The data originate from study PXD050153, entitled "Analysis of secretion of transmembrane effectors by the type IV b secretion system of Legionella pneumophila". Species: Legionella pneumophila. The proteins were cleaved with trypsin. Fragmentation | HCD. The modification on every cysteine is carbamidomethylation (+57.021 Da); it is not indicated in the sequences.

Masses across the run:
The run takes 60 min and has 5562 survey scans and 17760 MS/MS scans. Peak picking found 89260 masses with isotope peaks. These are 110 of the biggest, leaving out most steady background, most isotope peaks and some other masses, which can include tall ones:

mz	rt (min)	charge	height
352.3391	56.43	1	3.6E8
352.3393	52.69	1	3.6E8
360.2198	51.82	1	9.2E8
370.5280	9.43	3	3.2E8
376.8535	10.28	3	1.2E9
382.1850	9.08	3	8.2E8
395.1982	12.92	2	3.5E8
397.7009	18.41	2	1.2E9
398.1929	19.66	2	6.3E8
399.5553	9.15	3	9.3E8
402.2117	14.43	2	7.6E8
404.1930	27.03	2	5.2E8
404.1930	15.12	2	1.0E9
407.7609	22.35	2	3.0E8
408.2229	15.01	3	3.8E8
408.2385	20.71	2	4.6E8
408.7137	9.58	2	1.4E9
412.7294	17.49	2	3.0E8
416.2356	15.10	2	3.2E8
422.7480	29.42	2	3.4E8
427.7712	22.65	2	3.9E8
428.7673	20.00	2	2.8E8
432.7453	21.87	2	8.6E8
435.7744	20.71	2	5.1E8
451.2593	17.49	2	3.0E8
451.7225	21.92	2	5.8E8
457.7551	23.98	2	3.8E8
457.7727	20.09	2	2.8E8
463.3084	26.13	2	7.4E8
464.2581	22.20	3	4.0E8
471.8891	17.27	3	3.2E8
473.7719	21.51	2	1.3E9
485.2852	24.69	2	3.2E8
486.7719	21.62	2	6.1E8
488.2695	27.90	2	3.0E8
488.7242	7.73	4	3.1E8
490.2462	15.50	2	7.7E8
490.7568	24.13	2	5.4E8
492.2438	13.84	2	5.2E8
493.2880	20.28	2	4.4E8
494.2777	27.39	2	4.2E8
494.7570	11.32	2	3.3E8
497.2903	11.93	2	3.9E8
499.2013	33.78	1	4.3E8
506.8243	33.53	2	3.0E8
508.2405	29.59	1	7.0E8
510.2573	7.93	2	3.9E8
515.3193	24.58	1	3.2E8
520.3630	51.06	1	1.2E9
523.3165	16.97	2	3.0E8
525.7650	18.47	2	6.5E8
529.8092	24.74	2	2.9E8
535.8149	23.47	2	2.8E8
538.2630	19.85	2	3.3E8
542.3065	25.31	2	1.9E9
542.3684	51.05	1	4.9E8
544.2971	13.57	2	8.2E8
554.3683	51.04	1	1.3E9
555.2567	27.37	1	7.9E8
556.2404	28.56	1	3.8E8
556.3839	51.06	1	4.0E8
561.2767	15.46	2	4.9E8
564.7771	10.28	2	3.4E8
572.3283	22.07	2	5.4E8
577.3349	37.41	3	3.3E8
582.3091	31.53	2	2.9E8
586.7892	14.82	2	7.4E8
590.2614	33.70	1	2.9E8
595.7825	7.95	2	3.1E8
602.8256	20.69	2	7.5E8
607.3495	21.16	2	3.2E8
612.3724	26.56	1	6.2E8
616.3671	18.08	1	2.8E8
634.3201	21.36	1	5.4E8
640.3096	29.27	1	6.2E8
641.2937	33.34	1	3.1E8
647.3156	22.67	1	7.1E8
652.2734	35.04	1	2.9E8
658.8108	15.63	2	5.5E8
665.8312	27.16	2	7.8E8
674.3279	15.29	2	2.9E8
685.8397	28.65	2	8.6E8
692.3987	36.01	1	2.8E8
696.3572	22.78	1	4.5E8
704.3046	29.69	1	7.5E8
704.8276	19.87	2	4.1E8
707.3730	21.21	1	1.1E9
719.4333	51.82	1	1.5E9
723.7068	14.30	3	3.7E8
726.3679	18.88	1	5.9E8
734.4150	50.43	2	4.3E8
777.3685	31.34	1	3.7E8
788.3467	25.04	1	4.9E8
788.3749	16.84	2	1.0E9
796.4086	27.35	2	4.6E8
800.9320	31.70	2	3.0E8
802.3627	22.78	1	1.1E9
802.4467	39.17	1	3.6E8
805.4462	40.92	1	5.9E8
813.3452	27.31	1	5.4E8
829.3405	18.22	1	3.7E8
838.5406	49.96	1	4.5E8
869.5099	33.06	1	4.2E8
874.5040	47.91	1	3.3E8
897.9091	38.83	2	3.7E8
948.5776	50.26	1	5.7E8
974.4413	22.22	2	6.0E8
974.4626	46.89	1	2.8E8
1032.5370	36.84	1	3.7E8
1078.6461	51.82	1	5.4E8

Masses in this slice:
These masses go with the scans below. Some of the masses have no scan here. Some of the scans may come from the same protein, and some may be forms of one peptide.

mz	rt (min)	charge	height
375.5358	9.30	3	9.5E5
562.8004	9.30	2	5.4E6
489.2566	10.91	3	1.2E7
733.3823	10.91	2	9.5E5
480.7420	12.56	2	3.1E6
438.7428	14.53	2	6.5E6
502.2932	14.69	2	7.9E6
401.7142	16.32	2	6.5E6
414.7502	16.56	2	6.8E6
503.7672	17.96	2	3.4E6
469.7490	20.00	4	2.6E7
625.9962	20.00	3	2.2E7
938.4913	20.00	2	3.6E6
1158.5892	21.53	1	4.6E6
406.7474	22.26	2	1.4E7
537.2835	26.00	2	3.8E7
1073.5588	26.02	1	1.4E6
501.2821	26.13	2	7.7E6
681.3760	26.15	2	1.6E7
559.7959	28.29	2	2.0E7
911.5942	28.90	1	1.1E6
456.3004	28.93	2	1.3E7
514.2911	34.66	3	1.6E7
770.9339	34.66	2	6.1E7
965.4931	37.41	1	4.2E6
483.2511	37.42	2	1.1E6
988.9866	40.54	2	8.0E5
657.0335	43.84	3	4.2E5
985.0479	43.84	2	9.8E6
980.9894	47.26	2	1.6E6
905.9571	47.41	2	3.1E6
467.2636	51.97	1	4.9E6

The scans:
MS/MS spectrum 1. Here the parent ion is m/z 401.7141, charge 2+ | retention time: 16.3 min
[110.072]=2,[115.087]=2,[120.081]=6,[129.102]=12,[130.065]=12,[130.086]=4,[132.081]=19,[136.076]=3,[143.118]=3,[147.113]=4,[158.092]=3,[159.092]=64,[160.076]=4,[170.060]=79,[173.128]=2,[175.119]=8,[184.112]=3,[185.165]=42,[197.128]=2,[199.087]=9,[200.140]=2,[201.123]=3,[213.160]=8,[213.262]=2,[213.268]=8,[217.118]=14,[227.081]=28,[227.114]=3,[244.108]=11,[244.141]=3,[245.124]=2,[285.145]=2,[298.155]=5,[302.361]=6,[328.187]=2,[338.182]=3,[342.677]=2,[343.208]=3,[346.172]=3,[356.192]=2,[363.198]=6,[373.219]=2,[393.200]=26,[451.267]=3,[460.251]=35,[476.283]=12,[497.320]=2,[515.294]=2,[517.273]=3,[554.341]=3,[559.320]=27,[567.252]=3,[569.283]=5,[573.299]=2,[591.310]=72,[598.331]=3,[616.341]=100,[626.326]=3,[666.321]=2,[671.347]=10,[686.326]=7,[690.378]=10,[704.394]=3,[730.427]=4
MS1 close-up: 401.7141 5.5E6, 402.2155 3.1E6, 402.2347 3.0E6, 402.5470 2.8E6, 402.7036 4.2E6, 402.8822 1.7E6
Top hit: WGVSRPT (confidence 99%)
Protein: Type IV pilus assembly protein PilQ (pilQ, A0A378K6J3)
Peak labels: 159.09 (imm. W), 217.12 (y2), 244.11 (b2), 285.15 (b5-NH3^2), 343.21 (int. VSR), 356.19 (y3-NH3), 373.22 (y3), 393.20 (prec-NH3^2), 460.25 (y4), 559.32 (y5), 569.28 (b5-NH3), 598.33 (y6-H2O), 616.34 (y6)

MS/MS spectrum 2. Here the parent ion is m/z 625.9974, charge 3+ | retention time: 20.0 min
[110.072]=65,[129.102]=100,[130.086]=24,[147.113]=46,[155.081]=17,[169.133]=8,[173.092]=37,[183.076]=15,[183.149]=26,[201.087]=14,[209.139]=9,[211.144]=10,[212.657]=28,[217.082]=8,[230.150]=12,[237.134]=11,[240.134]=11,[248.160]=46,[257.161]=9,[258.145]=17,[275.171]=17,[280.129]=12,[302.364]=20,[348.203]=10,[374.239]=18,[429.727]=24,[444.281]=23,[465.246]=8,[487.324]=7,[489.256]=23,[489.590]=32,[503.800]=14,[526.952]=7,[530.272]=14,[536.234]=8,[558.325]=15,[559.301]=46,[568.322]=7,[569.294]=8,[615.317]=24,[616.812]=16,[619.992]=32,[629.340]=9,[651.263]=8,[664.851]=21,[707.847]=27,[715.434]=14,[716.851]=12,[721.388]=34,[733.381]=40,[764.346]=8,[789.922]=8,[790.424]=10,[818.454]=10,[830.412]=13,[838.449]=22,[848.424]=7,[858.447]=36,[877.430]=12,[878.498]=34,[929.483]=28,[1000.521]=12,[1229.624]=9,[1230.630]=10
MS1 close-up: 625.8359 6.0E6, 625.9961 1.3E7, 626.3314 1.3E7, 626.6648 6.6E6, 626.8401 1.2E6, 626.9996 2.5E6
Top hit: EAPLHVSNVAHYNPVTK (confidence 99%)
Protein: Large ribosomal subunit protein uL24 (rplX, Q5ZYN2)
Peak labels: 110.07 (imm. H), 129.10 (y1-H2O), 130.09 (y1-NH3), 147.11 (y1), 173.09 (a2), 183.08 (b2-H2O), 183.15 (int. PL-CO), 201.09 (b2), 209.14 (int. HV-CO), 211.14 (int. PL), 230.15 (y2-H2O), 237.13 (int. HV), 248.16 (y2), 280.13 (b3-H2O), 348.20 (int. PLH), 429.73 (y7^2), 444.28 (y4), 465.25 (y8^2), 526.95 (y14^3), 530.27 (b5-H2O), 558.33 (y5), 559.30 (y15^3), 569.29 (b11-H2O^2), 615.32 (y11^2), 619.99 (prec-H2O^3), 629.34 (b6-H2O), 664.85 (y12^2), 707.85 (b13-H2O^2), 716.85 (b13^2), 721.39 (y6), 733.38 (y13^2), 789.92 (y14^2), 790.42 (y14^2+i), 830.41 (b8-H2O), 838.45 (y15^2), 848.42 (b8), 858.45 (y7), 929.48 (y8), 1000.52 (b10-H2O), 1229.62 (y11), 1230.63 (y11+i)

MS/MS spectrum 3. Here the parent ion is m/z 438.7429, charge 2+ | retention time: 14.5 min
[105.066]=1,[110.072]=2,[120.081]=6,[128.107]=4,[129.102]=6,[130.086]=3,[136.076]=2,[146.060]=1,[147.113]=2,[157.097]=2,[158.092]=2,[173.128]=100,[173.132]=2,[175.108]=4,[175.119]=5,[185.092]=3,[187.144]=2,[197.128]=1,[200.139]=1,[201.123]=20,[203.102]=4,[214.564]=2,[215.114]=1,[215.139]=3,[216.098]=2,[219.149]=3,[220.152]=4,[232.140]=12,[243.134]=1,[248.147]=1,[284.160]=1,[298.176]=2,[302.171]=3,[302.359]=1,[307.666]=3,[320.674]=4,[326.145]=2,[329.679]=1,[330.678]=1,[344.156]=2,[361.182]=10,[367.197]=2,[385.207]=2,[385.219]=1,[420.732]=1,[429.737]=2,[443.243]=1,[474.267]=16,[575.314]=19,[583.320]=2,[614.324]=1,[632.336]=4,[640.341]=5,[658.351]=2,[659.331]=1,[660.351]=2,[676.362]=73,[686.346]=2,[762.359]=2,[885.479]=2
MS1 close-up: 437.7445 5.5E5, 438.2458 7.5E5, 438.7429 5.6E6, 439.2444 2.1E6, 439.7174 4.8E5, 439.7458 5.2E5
Top hit: SITTIEGR (confidence 99%)
Protein: Type IV pilus assembly protein PilQ (pilQ, A0A378K6J3)
Peak labels: 158.09 (y1-NH3), 173.13 (a2), 175.11 (int. TT-CO), 175.12 (y1), 185.09 (int. TT-H2O), 187.14 (int. IT-CO), 197.13 (int. IT-H2O), 201.12 (b2), 203.10 (int. TT), 215.11 (y2-NH3), 215.14 (int. IT), 232.14 (y2), 243.13 (int. IE), 284.16 (b3-H2O), 302.17 (b3), 329.68 (y6-H2O^2), 344.16 (y3-NH3), 361.18 (y3), 385.21 (b4-H2O), 429.74 (prec-H2O^2), 474.27 (y4), 575.31 (y5), 658.35 (y6-H2O), 659.33 (y6-NH3), 676.36 (y6)

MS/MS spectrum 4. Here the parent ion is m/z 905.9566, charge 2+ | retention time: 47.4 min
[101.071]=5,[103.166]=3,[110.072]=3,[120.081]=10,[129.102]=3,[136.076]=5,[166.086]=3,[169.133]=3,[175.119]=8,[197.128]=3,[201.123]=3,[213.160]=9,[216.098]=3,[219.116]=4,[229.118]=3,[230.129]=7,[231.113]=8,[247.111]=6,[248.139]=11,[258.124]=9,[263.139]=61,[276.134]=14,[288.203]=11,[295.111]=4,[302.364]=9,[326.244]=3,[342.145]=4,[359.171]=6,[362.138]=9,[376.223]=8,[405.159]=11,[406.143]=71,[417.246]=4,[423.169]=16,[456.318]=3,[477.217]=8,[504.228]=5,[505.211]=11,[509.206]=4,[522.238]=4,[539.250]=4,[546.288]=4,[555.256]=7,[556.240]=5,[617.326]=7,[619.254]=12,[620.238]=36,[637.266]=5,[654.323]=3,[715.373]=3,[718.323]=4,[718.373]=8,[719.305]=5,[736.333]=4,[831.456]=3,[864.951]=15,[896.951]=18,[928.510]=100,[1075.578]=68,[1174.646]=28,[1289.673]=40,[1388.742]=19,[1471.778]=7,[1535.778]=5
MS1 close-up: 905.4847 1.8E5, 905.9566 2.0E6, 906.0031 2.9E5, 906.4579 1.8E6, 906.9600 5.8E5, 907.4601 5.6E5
Top hit: QFM[Oxidation]VDVFPLTAEEIR (confidence 99%)
Protein: Type IV pilus assembly protein PilQ (pilQ, A0A378K6J3)
Peak labels: 101.07 (a1), 120.08 (imm. F), 175.12 (y1), 219.12 (int. M[Oxidation]V-CO), 247.11 (int. M[Oxidation]V), 248.14 (a2), 258.12 (b2-H2O), 276.13 (b2), 288.20 (y2), 295.11 (int. FM[Oxidation]), 359.17 (b3-CH4SO), 362.14 (int. M[Oxidation]VD), 405.16 (b3-H2O), 406.14 (b3-NH3), 417.25 (y3), 423.17 (b3), 504.23 (b4-H2O), 505.21 (b4-NH3), 509.21 (int. FM[Oxidation]VD), 522.24 (b4), 546.29 (y4), 617.33 (y5), 619.25 (b5-H2O), 620.24 (b5-NH3), 637.27 (b5), 718.32 (b6-H2O), 718.37 (y6), 719.31 (b6-NH3), 736.33 (b6), 831.46 (y7), 896.95 (prec-H2O^2), 928.51 (y8), 1075.58 (y9), 1174.65 (y10), 1289.67 (y11), 1388.74 (y12), 1471.78 (y13-CH4SO), 1535.78 (y13)

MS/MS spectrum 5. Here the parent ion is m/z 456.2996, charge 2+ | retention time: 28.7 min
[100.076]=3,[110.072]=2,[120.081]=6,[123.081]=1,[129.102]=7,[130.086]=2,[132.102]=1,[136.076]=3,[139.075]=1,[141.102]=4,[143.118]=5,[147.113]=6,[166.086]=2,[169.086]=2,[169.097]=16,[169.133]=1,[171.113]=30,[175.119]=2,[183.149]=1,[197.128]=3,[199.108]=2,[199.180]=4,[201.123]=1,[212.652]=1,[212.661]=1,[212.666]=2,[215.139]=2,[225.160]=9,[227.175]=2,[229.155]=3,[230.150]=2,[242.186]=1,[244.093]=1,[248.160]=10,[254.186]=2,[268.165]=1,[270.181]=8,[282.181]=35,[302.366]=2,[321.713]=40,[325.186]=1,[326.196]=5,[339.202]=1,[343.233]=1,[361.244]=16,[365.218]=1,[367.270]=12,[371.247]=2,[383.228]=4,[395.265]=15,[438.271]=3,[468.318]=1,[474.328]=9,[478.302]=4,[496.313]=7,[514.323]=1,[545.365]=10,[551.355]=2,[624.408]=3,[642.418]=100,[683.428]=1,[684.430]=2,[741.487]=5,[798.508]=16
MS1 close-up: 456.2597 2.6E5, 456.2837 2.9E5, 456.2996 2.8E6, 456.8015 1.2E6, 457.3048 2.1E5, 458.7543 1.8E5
Top hit: LGVPAIITK (confidence 99%)
Protein: Type IV pilus assembly protein PilQ (pilQ, A0A378K6J3)
Peak labels: 129.10 (y1-H2O), 130.09 (y1-NH3), 141.10 (int. PA-CO), 143.12 (a2), 147.11 (y1), 169.10 (int. PA), 169.13 (int. VP-CO), 171.11 (b2), 197.13 (int. VP), 199.18 (int. II-CO), 215.14 (int. IT), 227.18 (int. II), 229.16 (y4-NH3^2), 230.15 (y2-H2O), 242.19 (a3), 248.16 (y2), 268.17 (int. VPA), 270.18 (b3), 282.18 (int. PAI), 321.71 (y6^2), 325.19 (int. GVPA), 343.23 (y3-H2O), 361.24 (y3), 371.25 (y7^2), 395.27 (int. PAII), 438.27 (b5), 474.33 (y4), 496.31 (int. PAIIT), 545.37 (y5), 551.36 (b6), 624.41 (y6-H2O), 642.42 (y6), 741.49 (y7), 798.51 (y8)

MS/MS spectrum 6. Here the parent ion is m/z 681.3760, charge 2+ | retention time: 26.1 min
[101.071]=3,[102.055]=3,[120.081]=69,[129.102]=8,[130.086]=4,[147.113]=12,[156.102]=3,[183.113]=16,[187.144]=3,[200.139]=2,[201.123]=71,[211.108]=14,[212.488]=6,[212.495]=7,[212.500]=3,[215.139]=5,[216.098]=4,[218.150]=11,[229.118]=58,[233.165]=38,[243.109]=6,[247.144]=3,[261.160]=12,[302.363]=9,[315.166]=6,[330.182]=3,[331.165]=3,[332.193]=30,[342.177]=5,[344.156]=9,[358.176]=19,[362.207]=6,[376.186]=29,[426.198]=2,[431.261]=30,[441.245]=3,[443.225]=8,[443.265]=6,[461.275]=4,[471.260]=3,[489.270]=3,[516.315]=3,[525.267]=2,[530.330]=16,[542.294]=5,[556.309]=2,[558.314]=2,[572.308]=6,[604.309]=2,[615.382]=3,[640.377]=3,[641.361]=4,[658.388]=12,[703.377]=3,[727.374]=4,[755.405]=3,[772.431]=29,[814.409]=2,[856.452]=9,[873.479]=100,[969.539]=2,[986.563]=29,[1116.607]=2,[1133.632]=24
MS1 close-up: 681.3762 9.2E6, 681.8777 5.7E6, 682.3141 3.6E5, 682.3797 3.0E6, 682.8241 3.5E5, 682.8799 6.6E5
Top hit: EVFITNQVVNAK (confidence 99%)
Protein: Type IV pilus assembly protein PilQ (pilQ, A0A378K6J3)
Peak labels: 101.07 (imm. Q), 102.06 (a1), 120.08 (imm. F), 129.10 (y1-H2O), 130.09 (y1-NH3), 147.11 (y1), 187.14 (int. IT-CO), 200.14 (y2-H2O), 201.12 (a2), 211.11 (b2-H2O), 215.14 (int. IT), 216.10 (int. TN), 218.15 (y2), 229.12 (b2), 233.17 (int. FI-CO), 243.11 (int. NQ), 247.14 (int. VF), 261.16 (int. FI), 315.17 (y3-NH3), 332.19 (y3), 342.18 (int. NQV), 344.16 (int. TNQ), 358.18 (b3-H2O), 362.21 (int. FIT), 376.19 (b3), 431.26 (y4), 441.25 (int. NQVV), 443.23 (int. TNQV), 461.28 (a4), 471.26 (b4-H2O), 489.27 (b4), 530.33 (y5), 558.31 (y10-H2O^2), 572.31 (b5-H2O), 641.36 (y6-NH3), 658.39 (y6), 755.41 (y7-NH3), 772.43 (y7), 814.41 (b7-H2O), 856.45 (y8-NH3), 873.48 (y8), 969.54 (y9-NH3), 986.56 (y9), 1116.61 (y10-NH3), 1133.63 (y10)

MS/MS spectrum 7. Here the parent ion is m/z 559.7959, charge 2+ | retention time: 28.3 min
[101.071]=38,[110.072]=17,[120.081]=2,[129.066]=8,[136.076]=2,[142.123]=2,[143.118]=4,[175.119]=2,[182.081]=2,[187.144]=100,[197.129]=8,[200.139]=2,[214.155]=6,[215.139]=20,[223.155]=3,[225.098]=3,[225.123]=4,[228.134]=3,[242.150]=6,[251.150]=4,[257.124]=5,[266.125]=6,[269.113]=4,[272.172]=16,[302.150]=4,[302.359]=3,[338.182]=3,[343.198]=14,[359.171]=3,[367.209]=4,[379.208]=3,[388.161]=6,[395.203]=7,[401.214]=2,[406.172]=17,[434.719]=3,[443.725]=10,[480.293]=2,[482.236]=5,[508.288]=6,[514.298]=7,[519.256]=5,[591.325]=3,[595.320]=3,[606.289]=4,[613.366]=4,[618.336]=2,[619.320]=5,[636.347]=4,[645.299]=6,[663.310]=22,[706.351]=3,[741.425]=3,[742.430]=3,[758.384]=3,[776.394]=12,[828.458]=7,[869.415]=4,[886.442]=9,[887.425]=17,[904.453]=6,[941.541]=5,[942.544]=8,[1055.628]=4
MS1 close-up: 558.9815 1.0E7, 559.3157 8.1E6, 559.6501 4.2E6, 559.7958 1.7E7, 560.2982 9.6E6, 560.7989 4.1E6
Top hit: TIQLGSLHSY (confidence 99%)
Protein: Type IV pilus assembly protein PilQ (pilQ, A0A378K6J3)
Peak labels: 101.07 (imm. Q), 110.07 (imm. H), 136.08 (imm. Y), 182.08 (y1), 187.14 (a2), 197.13 (b2-H2O), 214.16 (int. IQ-CO), 215.14 (b2), 223.16 (int. LH-CO), 225.10 (int. HS), 242.15 (int. IQ), 251.15 (int. LH), 269.11 (y2), 338.18 (int. SLH), 343.20 (b3), 388.16 (y3-H2O), 395.20 (int. GSLH), 406.17 (y3), 443.73 (y8-H2O^2), 519.26 (y4), 606.29 (y5), 645.30 (y6-H2O), 663.31 (y6), 758.38 (y7-H2O), 776.39 (y7), 886.44 (y8-H2O), 887.43 (y8-NH3), 904.45 (y8)

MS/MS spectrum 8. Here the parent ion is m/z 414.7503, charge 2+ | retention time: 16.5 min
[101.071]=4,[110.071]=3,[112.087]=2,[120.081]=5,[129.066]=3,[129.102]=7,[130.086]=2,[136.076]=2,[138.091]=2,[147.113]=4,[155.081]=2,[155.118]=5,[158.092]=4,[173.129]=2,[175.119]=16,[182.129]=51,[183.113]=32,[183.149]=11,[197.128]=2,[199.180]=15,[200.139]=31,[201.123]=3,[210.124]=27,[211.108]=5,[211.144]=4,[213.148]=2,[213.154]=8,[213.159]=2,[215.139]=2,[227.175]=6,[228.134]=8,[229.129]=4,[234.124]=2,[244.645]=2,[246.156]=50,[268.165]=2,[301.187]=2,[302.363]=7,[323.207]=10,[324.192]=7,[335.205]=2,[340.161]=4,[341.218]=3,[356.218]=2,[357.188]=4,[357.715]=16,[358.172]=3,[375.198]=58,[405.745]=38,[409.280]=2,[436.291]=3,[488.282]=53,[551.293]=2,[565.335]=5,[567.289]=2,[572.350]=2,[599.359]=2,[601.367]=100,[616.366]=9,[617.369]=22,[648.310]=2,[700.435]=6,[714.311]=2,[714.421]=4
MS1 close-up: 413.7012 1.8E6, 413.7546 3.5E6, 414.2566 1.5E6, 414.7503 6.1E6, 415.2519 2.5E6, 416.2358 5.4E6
Top hit: QVLIEAR (confidence 99%)
Protein: Type IV pilus assembly protein PilQ (pilQ, A0A378K6J3)
Peak labels: 101.07 (a1), 112.09 (imm. R-NH3), 158.09 (y1-NH3), 175.12 (y1), 199.18 (int. LI-CO), 200.14 (a2), 210.12 (b2-H2O), 211.11 (b2-NH3), 213.16 (int. VL), 227.18 (int. LI), 228.13 (b2), 229.13 (y2-NH3), 244.65 (y4^2), 246.16 (y2), 301.19 (y5^2), 323.21 (b3-H2O), 324.19 (b3-NH3), 341.22 (b3), 356.22 (int. LIE), 357.19 (y3-H2O), 358.17 (y3-NH3), 375.20 (y3), 405.75 (prec-H2O^2), 436.29 (b4-H2O), 488.28 (y4), 565.34 (b5-H2O), 601.37 (y5), 700.44 (y6)

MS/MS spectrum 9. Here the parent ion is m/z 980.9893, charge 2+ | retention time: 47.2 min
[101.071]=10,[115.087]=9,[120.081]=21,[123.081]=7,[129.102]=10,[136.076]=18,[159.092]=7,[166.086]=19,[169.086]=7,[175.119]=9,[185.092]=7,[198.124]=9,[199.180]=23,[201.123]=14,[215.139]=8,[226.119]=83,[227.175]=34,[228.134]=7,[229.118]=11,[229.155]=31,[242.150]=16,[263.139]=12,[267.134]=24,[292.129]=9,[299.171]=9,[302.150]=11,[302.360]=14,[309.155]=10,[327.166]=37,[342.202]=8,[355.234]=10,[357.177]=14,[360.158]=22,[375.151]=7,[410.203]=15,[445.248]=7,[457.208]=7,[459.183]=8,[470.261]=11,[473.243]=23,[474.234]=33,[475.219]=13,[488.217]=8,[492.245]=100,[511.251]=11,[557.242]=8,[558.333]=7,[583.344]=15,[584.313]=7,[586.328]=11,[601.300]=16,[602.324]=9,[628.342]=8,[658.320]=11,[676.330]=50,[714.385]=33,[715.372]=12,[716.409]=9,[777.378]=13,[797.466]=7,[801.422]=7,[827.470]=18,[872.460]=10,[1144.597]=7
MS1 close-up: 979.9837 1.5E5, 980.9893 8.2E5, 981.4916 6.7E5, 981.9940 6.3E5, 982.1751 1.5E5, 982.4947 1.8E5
Top hit: ILMDLQINQDTPSPQTF (confidence 99%)
Protein: Type IV pilus assembly protein PilQ (pilQ, A0A378K6J3)
Peak labels: 101.07 (imm. Q), 120.08 (imm. F), 166.09 (y1), 185.09 (int. PS), 198.12 (int. PQ-CO), 199.18 (a2), 201.12 (int. DL-CO), 226.12 (int. PQ), 227.18 (b2), 228.13 (int. IN), 229.12 (int. DL), 242.15 (int. LQ), 267.13 (y2), 309.16 (int. PQT-H2O), 327.17 (int. PQT), 355.23 (int. LQI), 357.18 (int. DLQ), 360.16 (int. LMD), 410.20 (int. PSPQ), 445.25 (a4), 459.18 (int. NQDT), 470.26 (int. DLQI), 473.24 (b4), 474.23 (y4-H2O), 475.22 (y4-NH3), 488.22 (int. MDLQ), 492.25 (y4), 511.25 (int. PSPQT), 558.33 (a5), 586.33 (b5), 658.32 (y6-H2O), 676.33 (y6), 714.39 (b6), 777.38 (y7), 827.47 (b7)

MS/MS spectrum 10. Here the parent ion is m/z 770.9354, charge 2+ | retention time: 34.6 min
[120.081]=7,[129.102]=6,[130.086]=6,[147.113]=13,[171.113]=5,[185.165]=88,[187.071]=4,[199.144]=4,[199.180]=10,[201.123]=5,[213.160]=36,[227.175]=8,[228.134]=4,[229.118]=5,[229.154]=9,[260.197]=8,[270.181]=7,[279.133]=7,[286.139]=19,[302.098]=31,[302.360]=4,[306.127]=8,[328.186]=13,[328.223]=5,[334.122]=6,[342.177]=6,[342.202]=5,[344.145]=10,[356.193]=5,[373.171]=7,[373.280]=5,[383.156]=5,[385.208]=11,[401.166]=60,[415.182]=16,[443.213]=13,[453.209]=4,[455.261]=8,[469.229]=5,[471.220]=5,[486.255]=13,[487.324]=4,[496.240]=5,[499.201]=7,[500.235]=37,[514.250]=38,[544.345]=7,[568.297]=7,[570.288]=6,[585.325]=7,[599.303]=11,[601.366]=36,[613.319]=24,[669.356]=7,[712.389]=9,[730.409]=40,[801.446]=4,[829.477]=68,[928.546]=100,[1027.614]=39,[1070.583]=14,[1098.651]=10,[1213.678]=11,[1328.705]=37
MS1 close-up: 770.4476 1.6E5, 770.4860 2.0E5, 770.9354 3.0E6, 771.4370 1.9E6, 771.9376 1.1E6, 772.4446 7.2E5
Top hit: VIDDAVVVEGGNLIK (confidence 99%)
Protein: Large ribosomal subunit protein uL24 (rplX, Q5ZYN2)
Peak labels: 129.10 (y1-H2O), 130.09 (y1-NH3), 147.11 (y1), 171.11 (int. AV), 185.17 (a2), 187.07 (int. DA), 199.14 (int. VV), 199.18 (int. LI-CO), 201.12 (int. ID-CO), 213.16 (b2), 227.18 (int. LI), 228.13 (int. NL), 229.12 (int. ID), 260.20 (y2), 270.18 (int. AVV), 286.14 (int. DAV), 302.10 (int. DDA), 328.19 (b3), 342.18 (int. GGNL), 344.15 (int. IDD), 373.28 (y3), 385.21 (int. DAVV), 401.17 (int. DDAV), 415.18 (int. IDDA), 443.21 (b4), 486.26 (a5), 487.32 (y4), 496.24 (b5-H2O), 514.25 (b5), 544.35 (y5), 585.33 (a6), 601.37 (y6), 613.32 (b6), 712.39 (b7), 730.41 (y7), 829.48 (y8), 928.55 (y9), 1027.61 (y10), 1098.65 (y11), 1213.68 (y12), 1328.71 (y13)

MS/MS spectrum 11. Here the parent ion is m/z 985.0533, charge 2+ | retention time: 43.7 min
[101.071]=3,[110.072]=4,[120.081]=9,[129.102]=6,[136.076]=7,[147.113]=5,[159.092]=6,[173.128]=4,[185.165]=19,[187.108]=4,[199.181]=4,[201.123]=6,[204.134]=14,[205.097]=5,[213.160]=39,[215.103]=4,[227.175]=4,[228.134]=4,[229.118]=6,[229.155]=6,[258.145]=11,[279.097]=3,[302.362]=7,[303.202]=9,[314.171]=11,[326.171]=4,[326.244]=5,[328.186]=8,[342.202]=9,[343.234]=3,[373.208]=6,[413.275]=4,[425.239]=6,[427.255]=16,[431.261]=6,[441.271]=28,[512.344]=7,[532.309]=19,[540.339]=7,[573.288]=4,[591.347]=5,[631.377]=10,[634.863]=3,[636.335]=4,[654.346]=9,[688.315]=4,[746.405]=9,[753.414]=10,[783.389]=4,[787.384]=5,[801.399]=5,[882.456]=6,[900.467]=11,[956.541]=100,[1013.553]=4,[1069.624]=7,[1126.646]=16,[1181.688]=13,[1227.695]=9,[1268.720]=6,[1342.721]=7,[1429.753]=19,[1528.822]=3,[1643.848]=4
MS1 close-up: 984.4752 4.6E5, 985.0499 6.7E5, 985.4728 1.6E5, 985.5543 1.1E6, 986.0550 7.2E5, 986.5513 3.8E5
Top hit: VLIDVSDTGIPIDVTQVGK (confidence 90%)
Protein: Type IV pilus assembly protein PilQ (pilQ, A0A378K6J3)
Peak labels: 101.07 (imm. Q), 129.10 (y1-H2O), 147.11 (y1), 173.13 (int. VT-CO), 185.17 (a2), 187.11 (y2-NH3), 199.18 (int. LI-CO), 201.12 (int. VT), 204.13 (y2), 213.16 (b2), 215.10 (int. DV), 227.18 (int. LI), 228.13 (int. QV), 229.12 (int. ID), 303.20 (y3), 326.17 (int. PID), 326.24 (b3), 328.19 (int. IDV), 342.20 (int. LID), 413.28 (a4), 425.24 (int. PIDV), 431.26 (y4), 441.27 (b4), 512.34 (a5), 532.31 (y5), 540.34 (b5), 631.38 (y6), 654.35 (int. PIDVTQ), 746.41 (y7), 882.46 (b9-H2O), 900.47 (b9), 956.54 (y9), 1013.55 (b10), 1069.62 (y10), 1126.65 (y11), 1227.70 (y12), 1342.72 (y13), 1429.75 (y14), 1528.82 (y15), 1643.85 (y16)

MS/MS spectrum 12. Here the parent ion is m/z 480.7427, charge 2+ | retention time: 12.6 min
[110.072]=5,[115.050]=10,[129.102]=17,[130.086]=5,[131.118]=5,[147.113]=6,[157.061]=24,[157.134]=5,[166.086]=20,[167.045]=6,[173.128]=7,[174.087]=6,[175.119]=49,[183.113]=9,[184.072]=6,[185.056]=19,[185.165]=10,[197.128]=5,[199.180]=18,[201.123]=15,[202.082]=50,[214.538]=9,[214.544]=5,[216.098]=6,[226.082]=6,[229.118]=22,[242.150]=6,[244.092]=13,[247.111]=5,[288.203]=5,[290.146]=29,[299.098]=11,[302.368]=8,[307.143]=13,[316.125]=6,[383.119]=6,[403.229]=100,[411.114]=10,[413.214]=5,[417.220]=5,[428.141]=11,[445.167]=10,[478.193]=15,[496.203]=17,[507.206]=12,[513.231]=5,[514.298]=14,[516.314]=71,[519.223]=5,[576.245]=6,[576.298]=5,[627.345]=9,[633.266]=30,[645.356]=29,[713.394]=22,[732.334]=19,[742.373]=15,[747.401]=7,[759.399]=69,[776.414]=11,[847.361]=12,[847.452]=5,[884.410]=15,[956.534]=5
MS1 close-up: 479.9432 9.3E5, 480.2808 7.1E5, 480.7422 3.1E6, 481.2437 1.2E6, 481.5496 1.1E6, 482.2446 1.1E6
Top hit: SNNEIIDR (confidence 99%)
Protein: Large ribosomal subunit protein uL24 (rplX, Q5ZYN2)
Peak labels: 174.09 (a2), 175.12 (y1), 184.07 (b2-H2O), 185.06 (b2-NH3), 201.12 (int. ID-CO), 202.08 (b2), 216.10 (int. NE-CO), 226.08 (int. NE-H2O), 229.12 (int. ID), 244.09 (int. NE), 290.15 (y2), 299.10 (b3-NH3), 316.13 (b3), 403.23 (y3), 428.14 (b4-NH3), 445.17 (b4), 516.31 (y4), 627.35 (y5-H2O), 645.36 (y5), 742.37 (y6-NH3), 759.40 (y6)

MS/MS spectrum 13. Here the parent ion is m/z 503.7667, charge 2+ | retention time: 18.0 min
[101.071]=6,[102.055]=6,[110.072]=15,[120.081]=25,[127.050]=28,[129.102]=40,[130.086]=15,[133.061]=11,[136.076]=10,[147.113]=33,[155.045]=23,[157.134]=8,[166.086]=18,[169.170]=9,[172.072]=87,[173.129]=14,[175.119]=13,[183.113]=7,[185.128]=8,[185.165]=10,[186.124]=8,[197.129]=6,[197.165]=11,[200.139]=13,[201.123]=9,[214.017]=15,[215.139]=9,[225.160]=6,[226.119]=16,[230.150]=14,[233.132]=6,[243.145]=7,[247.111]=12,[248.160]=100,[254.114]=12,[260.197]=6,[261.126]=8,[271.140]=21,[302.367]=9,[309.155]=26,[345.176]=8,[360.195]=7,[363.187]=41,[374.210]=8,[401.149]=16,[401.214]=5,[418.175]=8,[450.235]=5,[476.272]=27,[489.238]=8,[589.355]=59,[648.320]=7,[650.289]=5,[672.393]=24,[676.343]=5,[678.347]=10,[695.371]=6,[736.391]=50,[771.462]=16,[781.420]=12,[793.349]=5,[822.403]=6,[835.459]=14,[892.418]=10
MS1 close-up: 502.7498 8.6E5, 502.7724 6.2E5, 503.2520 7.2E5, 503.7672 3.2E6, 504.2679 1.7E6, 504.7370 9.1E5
Top hit: GNVM[Oxidation]LIDTK (confidence 99%)
Protein: Type IV pilus assembly protein PilQ (pilQ, A0A378K6J3)
Peak labels: 129.10 (y1-H2O), 130.09 (y1-NH3), 147.11 (y1), 155.05 (b2-NH3), 172.07 (b2), 230.15 (y2-H2O), 233.13 (int. M[Oxidation]L-CO), 243.15 (a3), 247.11 (int. VM[Oxidation]), 248.16 (y2), 254.11 (b3-NH3), 261.13 (int. M[Oxidation]L), 271.14 (b3), 345.18 (y3-H2O), 360.20 (int. VM[Oxidation]L), 363.19 (y3), 374.21 (int. M[Oxidation]LI), 401.15 (b4-NH3), 418.18 (b4), 476.27 (y4), 489.24 (int. M[Oxidation]LID), 589.36 (y5), 672.39 (y6-CH4SO), 695.37 (b7-CH4SO), 736.39 (y6), 771.46 (y7-CH4SO), 835.46 (y7)

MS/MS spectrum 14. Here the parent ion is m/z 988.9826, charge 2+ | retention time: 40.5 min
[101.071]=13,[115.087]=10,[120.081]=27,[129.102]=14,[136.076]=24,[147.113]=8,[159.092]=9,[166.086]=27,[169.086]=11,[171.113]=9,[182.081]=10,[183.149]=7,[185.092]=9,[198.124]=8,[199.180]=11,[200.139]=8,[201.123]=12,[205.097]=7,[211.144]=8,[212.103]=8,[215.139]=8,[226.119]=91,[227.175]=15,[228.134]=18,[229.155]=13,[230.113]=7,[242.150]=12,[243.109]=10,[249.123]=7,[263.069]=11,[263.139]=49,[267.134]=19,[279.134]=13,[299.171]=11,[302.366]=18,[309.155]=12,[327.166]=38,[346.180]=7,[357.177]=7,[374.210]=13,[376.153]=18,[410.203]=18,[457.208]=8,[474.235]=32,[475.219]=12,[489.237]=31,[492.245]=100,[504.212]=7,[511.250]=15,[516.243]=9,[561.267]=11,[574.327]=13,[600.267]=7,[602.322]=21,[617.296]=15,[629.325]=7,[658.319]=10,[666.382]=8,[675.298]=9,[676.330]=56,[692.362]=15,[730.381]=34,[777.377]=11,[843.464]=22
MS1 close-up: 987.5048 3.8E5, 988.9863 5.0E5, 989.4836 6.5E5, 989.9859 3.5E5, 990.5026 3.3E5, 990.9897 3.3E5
Relative to scan 9, this peptide measures about 15.99 Da heavier. The peaks in common include scan 9's b2, y1, y2, y4, y6 and y7. Shifted by that mass: scan 9's b4 to 489.24, b5 to 602.32, b6 to 730.38, b7 to 843.46.
Top hit: ILM[Oxidation]DLQINQDTPSPQTF (confidence 99%)
Protein: Type IV pilus assembly protein PilQ (pilQ, A0A378K6J3)
Peak labels: 101.07 (imm. Q), 120.08 (imm. F), 166.09 (y1), 185.09 (int. PS), 198.12 (int. PQ-CO), 199.18 (a2), 200.14 (int. IN-CO), 212.10 (int. QT-H2O), 226.12 (int. PQ), 227.18 (b2), 228.13 (int. IN), 230.11 (int. QT), 242.15 (int. LQ), 243.11 (int. NQ), 249.12 (y2-H2O), 263.07 (int. M[Oxidation]D), 267.13 (y2), 309.16 (int. PQT-H2O), 327.17 (int. PQT), 357.18 (int. DLQ), 374.21 (b3), 376.15 (int. LM[Oxidation]D), 410.20 (int. PSPQ), 474.24 (y4-H2O), 475.22 (y4-NH3), 489.24 (b4), 492.25 (y4), 504.21 (int. M[Oxidation]DLQ), 511.25 (int. PSPQT), 561.27 (y5-H2O), 574.33 (a5), 602.32 (b5), 658.32 (y6-H2O), 666.38 (b6-CH4SO), 676.33 (y6), 730.38 (b6), 777.38 (y7), 843.46 (b7)

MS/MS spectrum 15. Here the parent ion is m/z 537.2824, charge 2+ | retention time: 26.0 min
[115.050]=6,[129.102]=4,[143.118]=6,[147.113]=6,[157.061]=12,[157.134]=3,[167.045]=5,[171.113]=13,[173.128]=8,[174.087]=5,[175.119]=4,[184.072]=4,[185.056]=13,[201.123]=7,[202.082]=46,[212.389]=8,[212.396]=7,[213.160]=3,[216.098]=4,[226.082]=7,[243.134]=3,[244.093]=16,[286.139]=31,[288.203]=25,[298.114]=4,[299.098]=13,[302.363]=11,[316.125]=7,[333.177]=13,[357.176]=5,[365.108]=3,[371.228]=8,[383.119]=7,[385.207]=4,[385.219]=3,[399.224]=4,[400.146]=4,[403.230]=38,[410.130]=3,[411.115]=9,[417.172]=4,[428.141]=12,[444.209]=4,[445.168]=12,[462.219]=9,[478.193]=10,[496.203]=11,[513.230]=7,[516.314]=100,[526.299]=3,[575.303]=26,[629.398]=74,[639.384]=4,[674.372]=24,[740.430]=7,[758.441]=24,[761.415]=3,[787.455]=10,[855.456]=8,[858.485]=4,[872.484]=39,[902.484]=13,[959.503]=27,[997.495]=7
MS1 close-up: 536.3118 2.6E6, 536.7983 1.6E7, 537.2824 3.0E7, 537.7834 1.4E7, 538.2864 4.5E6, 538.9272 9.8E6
Relative to scan 12, this peptide measures about 113.08 Da heavier. The peaks in common include scan 12's b2, b3 and b4. Shifted by that mass: scan 12's y1 to 288.20 (y2 here), y2 to 403.23 (y3 here), y3 to 516.31 (y4 here), y4 to 629.40 (y5 here), y5 to 758.44 (y6 here).
Top hit: SNNEIIDRI (confidence 99%)
Protein: Large ribosomal subunit protein uL24 (rplX, Q5ZYN2)
Peak labels: 174.09 (a2), 184.07 (b2-H2O), 185.06 (b2-NH3), 202.08 (b2), 216.10 (int. NE-CO), 226.08 (int. NE-H2O), 243.13 (int. EI), 244.09 (int. NE), 288.20 (y2), 298.11 (b3-H2O), 299.10 (b3-NH3), 316.13 (b3), 357.18 (int. NEI), 385.22 (y3-H2O), 403.23 (y3), 417.17 (a4), 428.14 (b4-NH3), 445.17 (b4), 516.31 (y4), 629.40 (y5), 740.43 (y6-H2O), 758.44 (y6), 855.46 (y7-NH3), 872.48 (y7)
Probably co-isolated: LGDLVLEGEK, charge 2, m/z 536.80; its peaks: 147.11 (y1), 171.11 (b2), 286.14 (b3), 333.18 (y3), 399.22 (b4), 462.22 (y4), 575.30 (y5), 674.37 (y6), 787.46 (y7), 902.48 (y8), 959.50 (y9)

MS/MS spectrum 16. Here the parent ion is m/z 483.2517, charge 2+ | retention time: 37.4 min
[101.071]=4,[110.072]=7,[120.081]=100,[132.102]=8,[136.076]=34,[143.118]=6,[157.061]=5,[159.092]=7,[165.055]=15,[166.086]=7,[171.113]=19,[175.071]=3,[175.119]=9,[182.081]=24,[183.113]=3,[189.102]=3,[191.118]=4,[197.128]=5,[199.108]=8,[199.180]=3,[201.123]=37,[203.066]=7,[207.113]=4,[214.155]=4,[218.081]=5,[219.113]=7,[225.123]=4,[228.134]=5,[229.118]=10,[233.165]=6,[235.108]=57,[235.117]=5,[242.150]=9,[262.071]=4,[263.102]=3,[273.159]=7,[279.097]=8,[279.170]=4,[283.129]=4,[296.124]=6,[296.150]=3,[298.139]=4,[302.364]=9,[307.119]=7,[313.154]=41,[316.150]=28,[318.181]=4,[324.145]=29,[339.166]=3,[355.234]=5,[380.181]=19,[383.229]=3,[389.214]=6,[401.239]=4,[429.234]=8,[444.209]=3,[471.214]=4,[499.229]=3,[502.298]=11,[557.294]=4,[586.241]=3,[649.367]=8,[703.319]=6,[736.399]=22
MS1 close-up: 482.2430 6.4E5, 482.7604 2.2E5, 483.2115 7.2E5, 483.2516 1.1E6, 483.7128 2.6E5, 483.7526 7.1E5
Top hit: SDLIQINY (confidence 99%)
Protein: Type IV pilus assembly protein PilQ (pilQ, A0A378K6J3)
Peak labels: 101.07 (imm. Q), 136.08 (imm. Y), 175.07 (a2), 182.08 (y1), 203.07 (b2), 279.10 (y2-NH3), 296.12 (y2), 298.14 (b3-H2O), 316.15 (b3), 401.24 (a4), 429.23 (b4), 557.29 (b5)

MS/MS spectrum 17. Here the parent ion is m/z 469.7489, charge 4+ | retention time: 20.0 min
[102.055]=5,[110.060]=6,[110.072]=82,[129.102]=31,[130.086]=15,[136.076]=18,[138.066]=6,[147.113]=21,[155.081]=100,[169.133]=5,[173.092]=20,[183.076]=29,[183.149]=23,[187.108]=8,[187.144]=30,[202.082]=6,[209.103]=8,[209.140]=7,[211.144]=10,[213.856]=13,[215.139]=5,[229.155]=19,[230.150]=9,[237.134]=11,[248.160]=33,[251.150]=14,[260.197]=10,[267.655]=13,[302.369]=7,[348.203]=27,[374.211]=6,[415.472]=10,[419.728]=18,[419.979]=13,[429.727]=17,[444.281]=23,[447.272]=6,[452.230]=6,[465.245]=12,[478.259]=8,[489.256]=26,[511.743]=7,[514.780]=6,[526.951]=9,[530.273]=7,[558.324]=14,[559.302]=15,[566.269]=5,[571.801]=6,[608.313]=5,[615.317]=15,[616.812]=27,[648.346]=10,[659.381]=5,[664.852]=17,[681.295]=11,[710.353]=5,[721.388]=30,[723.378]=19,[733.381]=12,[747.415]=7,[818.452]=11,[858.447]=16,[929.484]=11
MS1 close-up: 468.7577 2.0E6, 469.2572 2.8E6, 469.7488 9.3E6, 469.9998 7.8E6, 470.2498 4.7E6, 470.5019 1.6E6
The same neutral mass as scan 2, in a different charge state and at about the same time. Shared peaks include scan 2's y7^2, y8, y8^2, y11^2, y12^2, y13^2, y14^3 and y15^3.
Top hit: EAPLHVSNVAHYNPVTK (confidence 99%)
Protein: Large ribosomal subunit protein uL24 (rplX, Q5ZYN2)
Peak labels: 102.06 (a1), 110.07 (imm. H), 129.10 (y1-H2O), 130.09 (y1-NH3), 136.08 (imm. Y), 147.11 (y1), 173.09 (a2), 183.08 (b2-H2O), 183.15 (int. PL-CO), 187.11 (int. VS), 202.08 (int. SN), 209.10 (int. AH), 209.14 (int. HV-CO), 211.14 (int. PL), 230.15 (y2-H2O), 237.13 (int. HV), 248.16 (y2), 251.15 (int. LH), 348.20 (int. PLH), 419.73 (y15^4), 419.98 (y15^4+i), 429.73 (y7^2), 444.28 (y4), 447.27 (int. PLHV), 465.25 (y8^2), 489.26 (y13^3), 514.78 (y9^2), 526.95 (y14^3), 530.27 (b5-H2O), 558.32 (y5), 559.30 (y15^3), 571.80 (y10^2), 615.32 (y11^2), 648.35 (int. PLHVSN), 664.85 (y12^2), 721.39 (y6), 733.38 (y13^2), 858.45 (y7), 929.48 (y8)

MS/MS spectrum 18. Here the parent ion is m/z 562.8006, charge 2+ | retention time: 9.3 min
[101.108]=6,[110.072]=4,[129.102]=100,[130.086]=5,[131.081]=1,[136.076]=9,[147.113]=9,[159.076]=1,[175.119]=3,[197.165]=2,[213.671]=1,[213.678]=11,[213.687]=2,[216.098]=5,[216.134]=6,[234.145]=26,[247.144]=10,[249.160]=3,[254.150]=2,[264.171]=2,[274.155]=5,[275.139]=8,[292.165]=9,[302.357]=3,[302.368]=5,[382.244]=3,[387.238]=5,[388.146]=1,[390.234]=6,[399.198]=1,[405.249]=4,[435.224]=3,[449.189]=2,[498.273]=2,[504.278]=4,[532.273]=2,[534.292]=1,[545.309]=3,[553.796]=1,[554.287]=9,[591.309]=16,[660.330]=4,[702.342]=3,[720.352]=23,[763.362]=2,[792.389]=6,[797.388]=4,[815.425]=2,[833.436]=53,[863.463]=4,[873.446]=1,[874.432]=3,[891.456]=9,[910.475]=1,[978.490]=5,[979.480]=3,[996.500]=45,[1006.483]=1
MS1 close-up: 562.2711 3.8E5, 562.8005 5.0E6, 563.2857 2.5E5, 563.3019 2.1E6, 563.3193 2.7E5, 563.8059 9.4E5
Top hit: KYLESNGVSK (confidence 99%)
Protein: Large ribosomal subunit protein uL24 (rplX, Q5ZYN2)
Peak labels: 101.11 (a1), 129.10 (y1-H2O), 130.09 (y1-NH3), 136.08 (imm. Y), 147.11 (y1), 216.13 (y2-H2O), 234.15 (y2), 264.17 (a2), 274.16 (b2-H2O), 275.14 (b2-NH3), 292.17 (b2), 387.24 (b3-H2O), 388.15 (int. ESNG), 390.23 (y4), 405.25 (b3), 504.28 (y5), 534.29 (b4), 553.80 (prec-H2O^2), 554.29 (prec-NH3^2), 591.31 (y6), 702.34 (y7-H2O), 720.35 (y7), 792.39 (b7), 815.43 (y8-H2O), 833.44 (y8), 863.46 (a8), 873.45 (b8-H2O), 874.43 (b8-NH3), 891.46 (b8), 978.49 (b9), 979.48 (y9-NH3), 996.50 (y9)

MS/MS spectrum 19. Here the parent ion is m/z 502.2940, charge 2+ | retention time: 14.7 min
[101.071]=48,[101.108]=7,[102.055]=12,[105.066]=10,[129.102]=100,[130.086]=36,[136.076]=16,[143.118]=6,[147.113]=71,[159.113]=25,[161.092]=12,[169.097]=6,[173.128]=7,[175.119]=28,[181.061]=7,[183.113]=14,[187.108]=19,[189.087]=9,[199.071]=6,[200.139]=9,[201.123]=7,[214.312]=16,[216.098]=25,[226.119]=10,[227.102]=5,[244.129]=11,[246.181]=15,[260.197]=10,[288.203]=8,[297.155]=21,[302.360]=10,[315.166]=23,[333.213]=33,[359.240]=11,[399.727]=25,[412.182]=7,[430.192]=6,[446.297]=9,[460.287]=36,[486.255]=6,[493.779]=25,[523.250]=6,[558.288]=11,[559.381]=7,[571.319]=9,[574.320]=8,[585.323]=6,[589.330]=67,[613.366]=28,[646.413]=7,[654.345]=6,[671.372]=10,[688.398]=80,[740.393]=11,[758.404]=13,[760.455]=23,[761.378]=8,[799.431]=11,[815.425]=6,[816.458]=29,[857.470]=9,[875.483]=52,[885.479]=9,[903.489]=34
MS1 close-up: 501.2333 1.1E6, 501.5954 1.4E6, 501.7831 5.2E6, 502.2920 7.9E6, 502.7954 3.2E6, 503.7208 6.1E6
Top hit: KDNSLISVK (confidence 99%)
Protein: Type IV pilus assembly protein PilQ (pilQ, A0A378K6J3)
Peak labels: 101.11 (a1), 129.10 (y1-H2O), 130.09 (y1-NH3), 147.11 (y1), 226.12 (b2-H2O), 227.10 (b2-NH3), 244.13 (b2), 246.18 (y2), 297.16 (int. NSL-H2O), 315.17 (int. NSL), 333.21 (y3), 430.19 (int. DNSL), 446.30 (y4), 493.78 (prec-NH3^2), 558.29 (b5), 559.38 (y5), 646.41 (y6), 654.35 (b6-NH3), 671.37 (b6), 740.39 (b7-H2O), 758.40 (b7), 760.46 (y7), 857.47 (b8), 875.48 (y8)

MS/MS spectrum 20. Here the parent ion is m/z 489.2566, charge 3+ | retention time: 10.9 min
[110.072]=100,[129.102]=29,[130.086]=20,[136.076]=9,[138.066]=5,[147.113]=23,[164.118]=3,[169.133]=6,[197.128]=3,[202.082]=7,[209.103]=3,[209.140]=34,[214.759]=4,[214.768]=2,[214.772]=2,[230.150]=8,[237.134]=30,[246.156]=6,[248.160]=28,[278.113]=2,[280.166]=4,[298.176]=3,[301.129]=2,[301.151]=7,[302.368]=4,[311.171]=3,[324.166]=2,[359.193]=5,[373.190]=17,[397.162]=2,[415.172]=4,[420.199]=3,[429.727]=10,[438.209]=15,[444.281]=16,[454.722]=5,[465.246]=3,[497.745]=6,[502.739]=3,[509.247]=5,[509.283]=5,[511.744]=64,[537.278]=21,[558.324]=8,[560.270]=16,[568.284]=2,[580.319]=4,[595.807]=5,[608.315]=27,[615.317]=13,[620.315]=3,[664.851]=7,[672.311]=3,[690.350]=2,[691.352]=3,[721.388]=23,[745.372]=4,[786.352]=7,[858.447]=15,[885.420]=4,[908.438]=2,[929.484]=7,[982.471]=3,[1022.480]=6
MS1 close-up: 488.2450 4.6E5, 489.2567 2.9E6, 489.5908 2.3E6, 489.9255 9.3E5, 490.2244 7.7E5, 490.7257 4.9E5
Relative to scan 17, the neutral mass is about 410.22 Da lighter. Recurring here: scan 17's y5, y6, y7, y7^2, y8, y8^2, y11^2 and y12^2.
Top hit: HVSNVAHYNPVTK (confidence 99%)
Protein: Large ribosomal subunit protein uL24 (rplX, Q5ZYN2)
Peak labels: 110.07 (imm. H), 129.10 (y1-H2O), 130.09 (y1-NH3), 136.08 (imm. Y), 147.11 (y1), 169.13 (int. PV-CO), 197.13 (int. PV), 202.08 (int. SN), 209.10 (int. AH), 209.14 (a2), 230.15 (y2-H2O), 237.13 (b2), 248.16 (y2), 278.11 (int. YN), 280.17 (int. PVT-H2O), 298.18 (int. PVT), 301.13 (int. HY), 301.15 (int. VSN), 311.17 (int. NPV), 324.17 (b3), 373.19 (b7^2), 415.17 (int. HYN), 420.20 (b4-H2O), 429.73 (y7^2), 438.21 (b4), 444.28 (y4), 454.72 (b8^2), 465.25 (y8^2), 502.74 (b9-H2O^2), 509.28 (a5), 511.74 (b9^2), 537.28 (b5), 558.32 (y5), 560.27 (b10^2), 580.32 (a6), 608.32 (b6), 615.32 (y11^2), 664.85 (y12^2), 721.39 (y6), 745.37 (b7), 858.45 (y7), 908.44 (b8), 929.48 (y8), 1022.48 (b9)

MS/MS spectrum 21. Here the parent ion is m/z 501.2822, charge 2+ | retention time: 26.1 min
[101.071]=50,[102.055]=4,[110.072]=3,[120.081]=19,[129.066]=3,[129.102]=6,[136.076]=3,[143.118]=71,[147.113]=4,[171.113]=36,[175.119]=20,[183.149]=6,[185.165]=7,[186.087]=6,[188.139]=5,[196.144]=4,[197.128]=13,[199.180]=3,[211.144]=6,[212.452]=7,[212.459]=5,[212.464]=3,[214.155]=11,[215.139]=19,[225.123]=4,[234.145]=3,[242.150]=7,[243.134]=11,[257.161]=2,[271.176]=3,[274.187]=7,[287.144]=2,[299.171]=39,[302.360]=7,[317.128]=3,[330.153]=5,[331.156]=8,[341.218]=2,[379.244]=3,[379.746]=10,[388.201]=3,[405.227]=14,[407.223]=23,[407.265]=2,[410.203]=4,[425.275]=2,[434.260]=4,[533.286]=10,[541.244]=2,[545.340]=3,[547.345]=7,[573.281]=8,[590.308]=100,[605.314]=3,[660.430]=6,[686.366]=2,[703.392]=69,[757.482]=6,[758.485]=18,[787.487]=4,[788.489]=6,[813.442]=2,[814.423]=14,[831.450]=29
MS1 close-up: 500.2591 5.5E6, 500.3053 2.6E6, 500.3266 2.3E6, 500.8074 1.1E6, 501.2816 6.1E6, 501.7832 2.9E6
Top hit: GLQIGQMVR (confidence 99%)
Protein: Phospho-N-acetylmuramoyl-pentapeptide-transferase (mraY, Q5ZSA2)
Peak labels: 101.07 (imm. Q), 143.12 (a2), 171.11 (b2), 175.12 (y1), 186.09 (int. GQ), 214.16 (int. LQ-CO), 242.15 (int. LQ), 257.16 (y2-NH3), 271.18 (a3), 274.19 (y2), 287.14 (y5-NH3^2), 299.17 (b3), 317.13 (int. GQM), 388.20 (y3-NH3), 405.23 (y3), 533.29 (y4), 573.28 (y5-NH3), 590.31 (y5), 686.37 (y6-NH3), 703.39 (y6), 814.42 (y7-NH3), 831.45 (y7)

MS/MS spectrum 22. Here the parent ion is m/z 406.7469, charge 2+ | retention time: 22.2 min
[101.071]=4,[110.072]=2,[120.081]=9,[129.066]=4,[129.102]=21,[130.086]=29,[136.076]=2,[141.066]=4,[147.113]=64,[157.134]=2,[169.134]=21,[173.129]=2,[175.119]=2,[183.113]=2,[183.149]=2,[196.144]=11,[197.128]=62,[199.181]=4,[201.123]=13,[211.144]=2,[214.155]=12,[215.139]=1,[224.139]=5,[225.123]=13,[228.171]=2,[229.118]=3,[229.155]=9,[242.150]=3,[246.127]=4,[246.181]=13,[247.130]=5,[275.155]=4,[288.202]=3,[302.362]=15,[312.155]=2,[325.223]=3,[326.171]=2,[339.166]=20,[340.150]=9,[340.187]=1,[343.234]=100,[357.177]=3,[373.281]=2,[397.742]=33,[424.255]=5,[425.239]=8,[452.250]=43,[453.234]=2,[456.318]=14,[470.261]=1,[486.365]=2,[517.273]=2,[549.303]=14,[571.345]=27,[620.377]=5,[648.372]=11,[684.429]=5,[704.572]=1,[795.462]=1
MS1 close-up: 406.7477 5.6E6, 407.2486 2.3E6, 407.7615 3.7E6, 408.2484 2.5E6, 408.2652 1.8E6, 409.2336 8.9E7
Top hit: QLDIPVK (confidence 99%)
Protein: Type IV pilus assembly protein PilQ (pilQ, A0A378K6J3)
Peak labels: 101.07 (a1), 129.10 (y1-H2O), 130.09 (y1-NH3), 147.11 (y1), 169.13 (int. PV-CO), 183.15 (int. IP-CO), 197.13 (int. PV), 201.12 (int. LD-CO), 211.14 (int. IP), 214.16 (a2), 224.14 (b2-H2O), 225.12 (b2-NH3), 228.17 (y2-H2O), 229.12 (int. LD), 229.16 (y2-NH3), 242.15 (b2), 246.18 (y2), 325.22 (y3-H2O), 326.17 (int. DIP), 339.17 (b3-H2O), 340.15 (b3-NH3), 343.23 (y3), 357.18 (b3), 397.74 (prec-H2O^2), 425.24 (int. DIPV), 452.25 (b4-H2O), 453.23 (b4-NH3), 456.32 (y4), 470.26 (b4), 549.30 (b5-H2O), 571.35 (y5), 648.37 (b6-H2O), 684.43 (y6)

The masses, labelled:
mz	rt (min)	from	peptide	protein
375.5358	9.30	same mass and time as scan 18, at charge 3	KYLESNGVSK	rplX
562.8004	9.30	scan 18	KYLESNGVSK	rplX
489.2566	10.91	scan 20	HVSNVAHYNPVTK	rplX
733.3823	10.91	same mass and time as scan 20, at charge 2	HVSNVAHYNPVTK	rplX
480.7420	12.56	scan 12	SNNEIIDR	rplX
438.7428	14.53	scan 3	SITTIEGR	pilQ
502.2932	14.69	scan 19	KDNSLISVK	pilQ
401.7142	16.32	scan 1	WGVSRPT	pilQ
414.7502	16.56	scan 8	QVLIEAR	pilQ
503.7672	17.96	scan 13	GNVM[Oxidation]LIDTK	pilQ
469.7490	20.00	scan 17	EAPLHVSNVAHYNPVTK	rplX
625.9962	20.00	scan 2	EAPLHVSNVAHYNPVTK	rplX
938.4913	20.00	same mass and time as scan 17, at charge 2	EAPLHVSNVAHYNPVTK	rplX
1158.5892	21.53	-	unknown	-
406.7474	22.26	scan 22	QLDIPVK	pilQ
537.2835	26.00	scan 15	SNNEIIDRI	rplX
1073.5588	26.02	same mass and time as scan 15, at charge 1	SNNEIIDRI	rplX
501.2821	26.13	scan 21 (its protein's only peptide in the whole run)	GLQIGQMVR	mraY (rests on one peptide)
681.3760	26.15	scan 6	EVFITNQVVNAK	pilQ
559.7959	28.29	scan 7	TIQLGSLHSY	pilQ
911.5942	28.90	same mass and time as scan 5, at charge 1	LGVPAIITK	pilQ
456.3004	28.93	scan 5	LGVPAIITK	pilQ
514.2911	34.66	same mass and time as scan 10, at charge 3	VIDDAVVVEGGNLIK	rplX
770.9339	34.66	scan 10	VIDDAVVVEGGNLIK	rplX
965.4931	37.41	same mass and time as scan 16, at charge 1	SDLIQINY	pilQ
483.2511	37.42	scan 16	SDLIQINY	pilQ
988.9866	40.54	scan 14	ILM[Oxidation]DLQINQDTPSPQTF	pilQ
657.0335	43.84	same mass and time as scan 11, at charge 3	VLIDVSDTGIPIDVTQVGK	pilQ
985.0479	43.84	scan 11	VLIDVSDTGIPIDVTQVGK	pilQ
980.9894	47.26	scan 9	ILMDLQINQDTPSPQTF	pilQ
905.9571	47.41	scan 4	QFM[Oxidation]VDVFPLTAEEIR	pilQ
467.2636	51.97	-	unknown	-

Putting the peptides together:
- Scans 1, 3, 4, 5, 6, 7, 8, 9, 11, 13, 14, 16, 19 and 22: 13 peptides of Type IV pilus assembly protein PilQ (pilQ, A0A378K6J3). These scans cover residues 21-29, 82-91, 138-149, 167-185, 245-259, 335-343, 368-375, 426-439, 455-461, 590-615 and 685-692 of its 698 residues.
- Scans 2, 10, 12, 15, 17, 18 and 20: 6 peptides of Large ribosomal subunit protein uL24 (rplX, Q5ZYN2). These scans cover residues 27-41, 61-77, 85-94 and 101-109 of its 109 residues.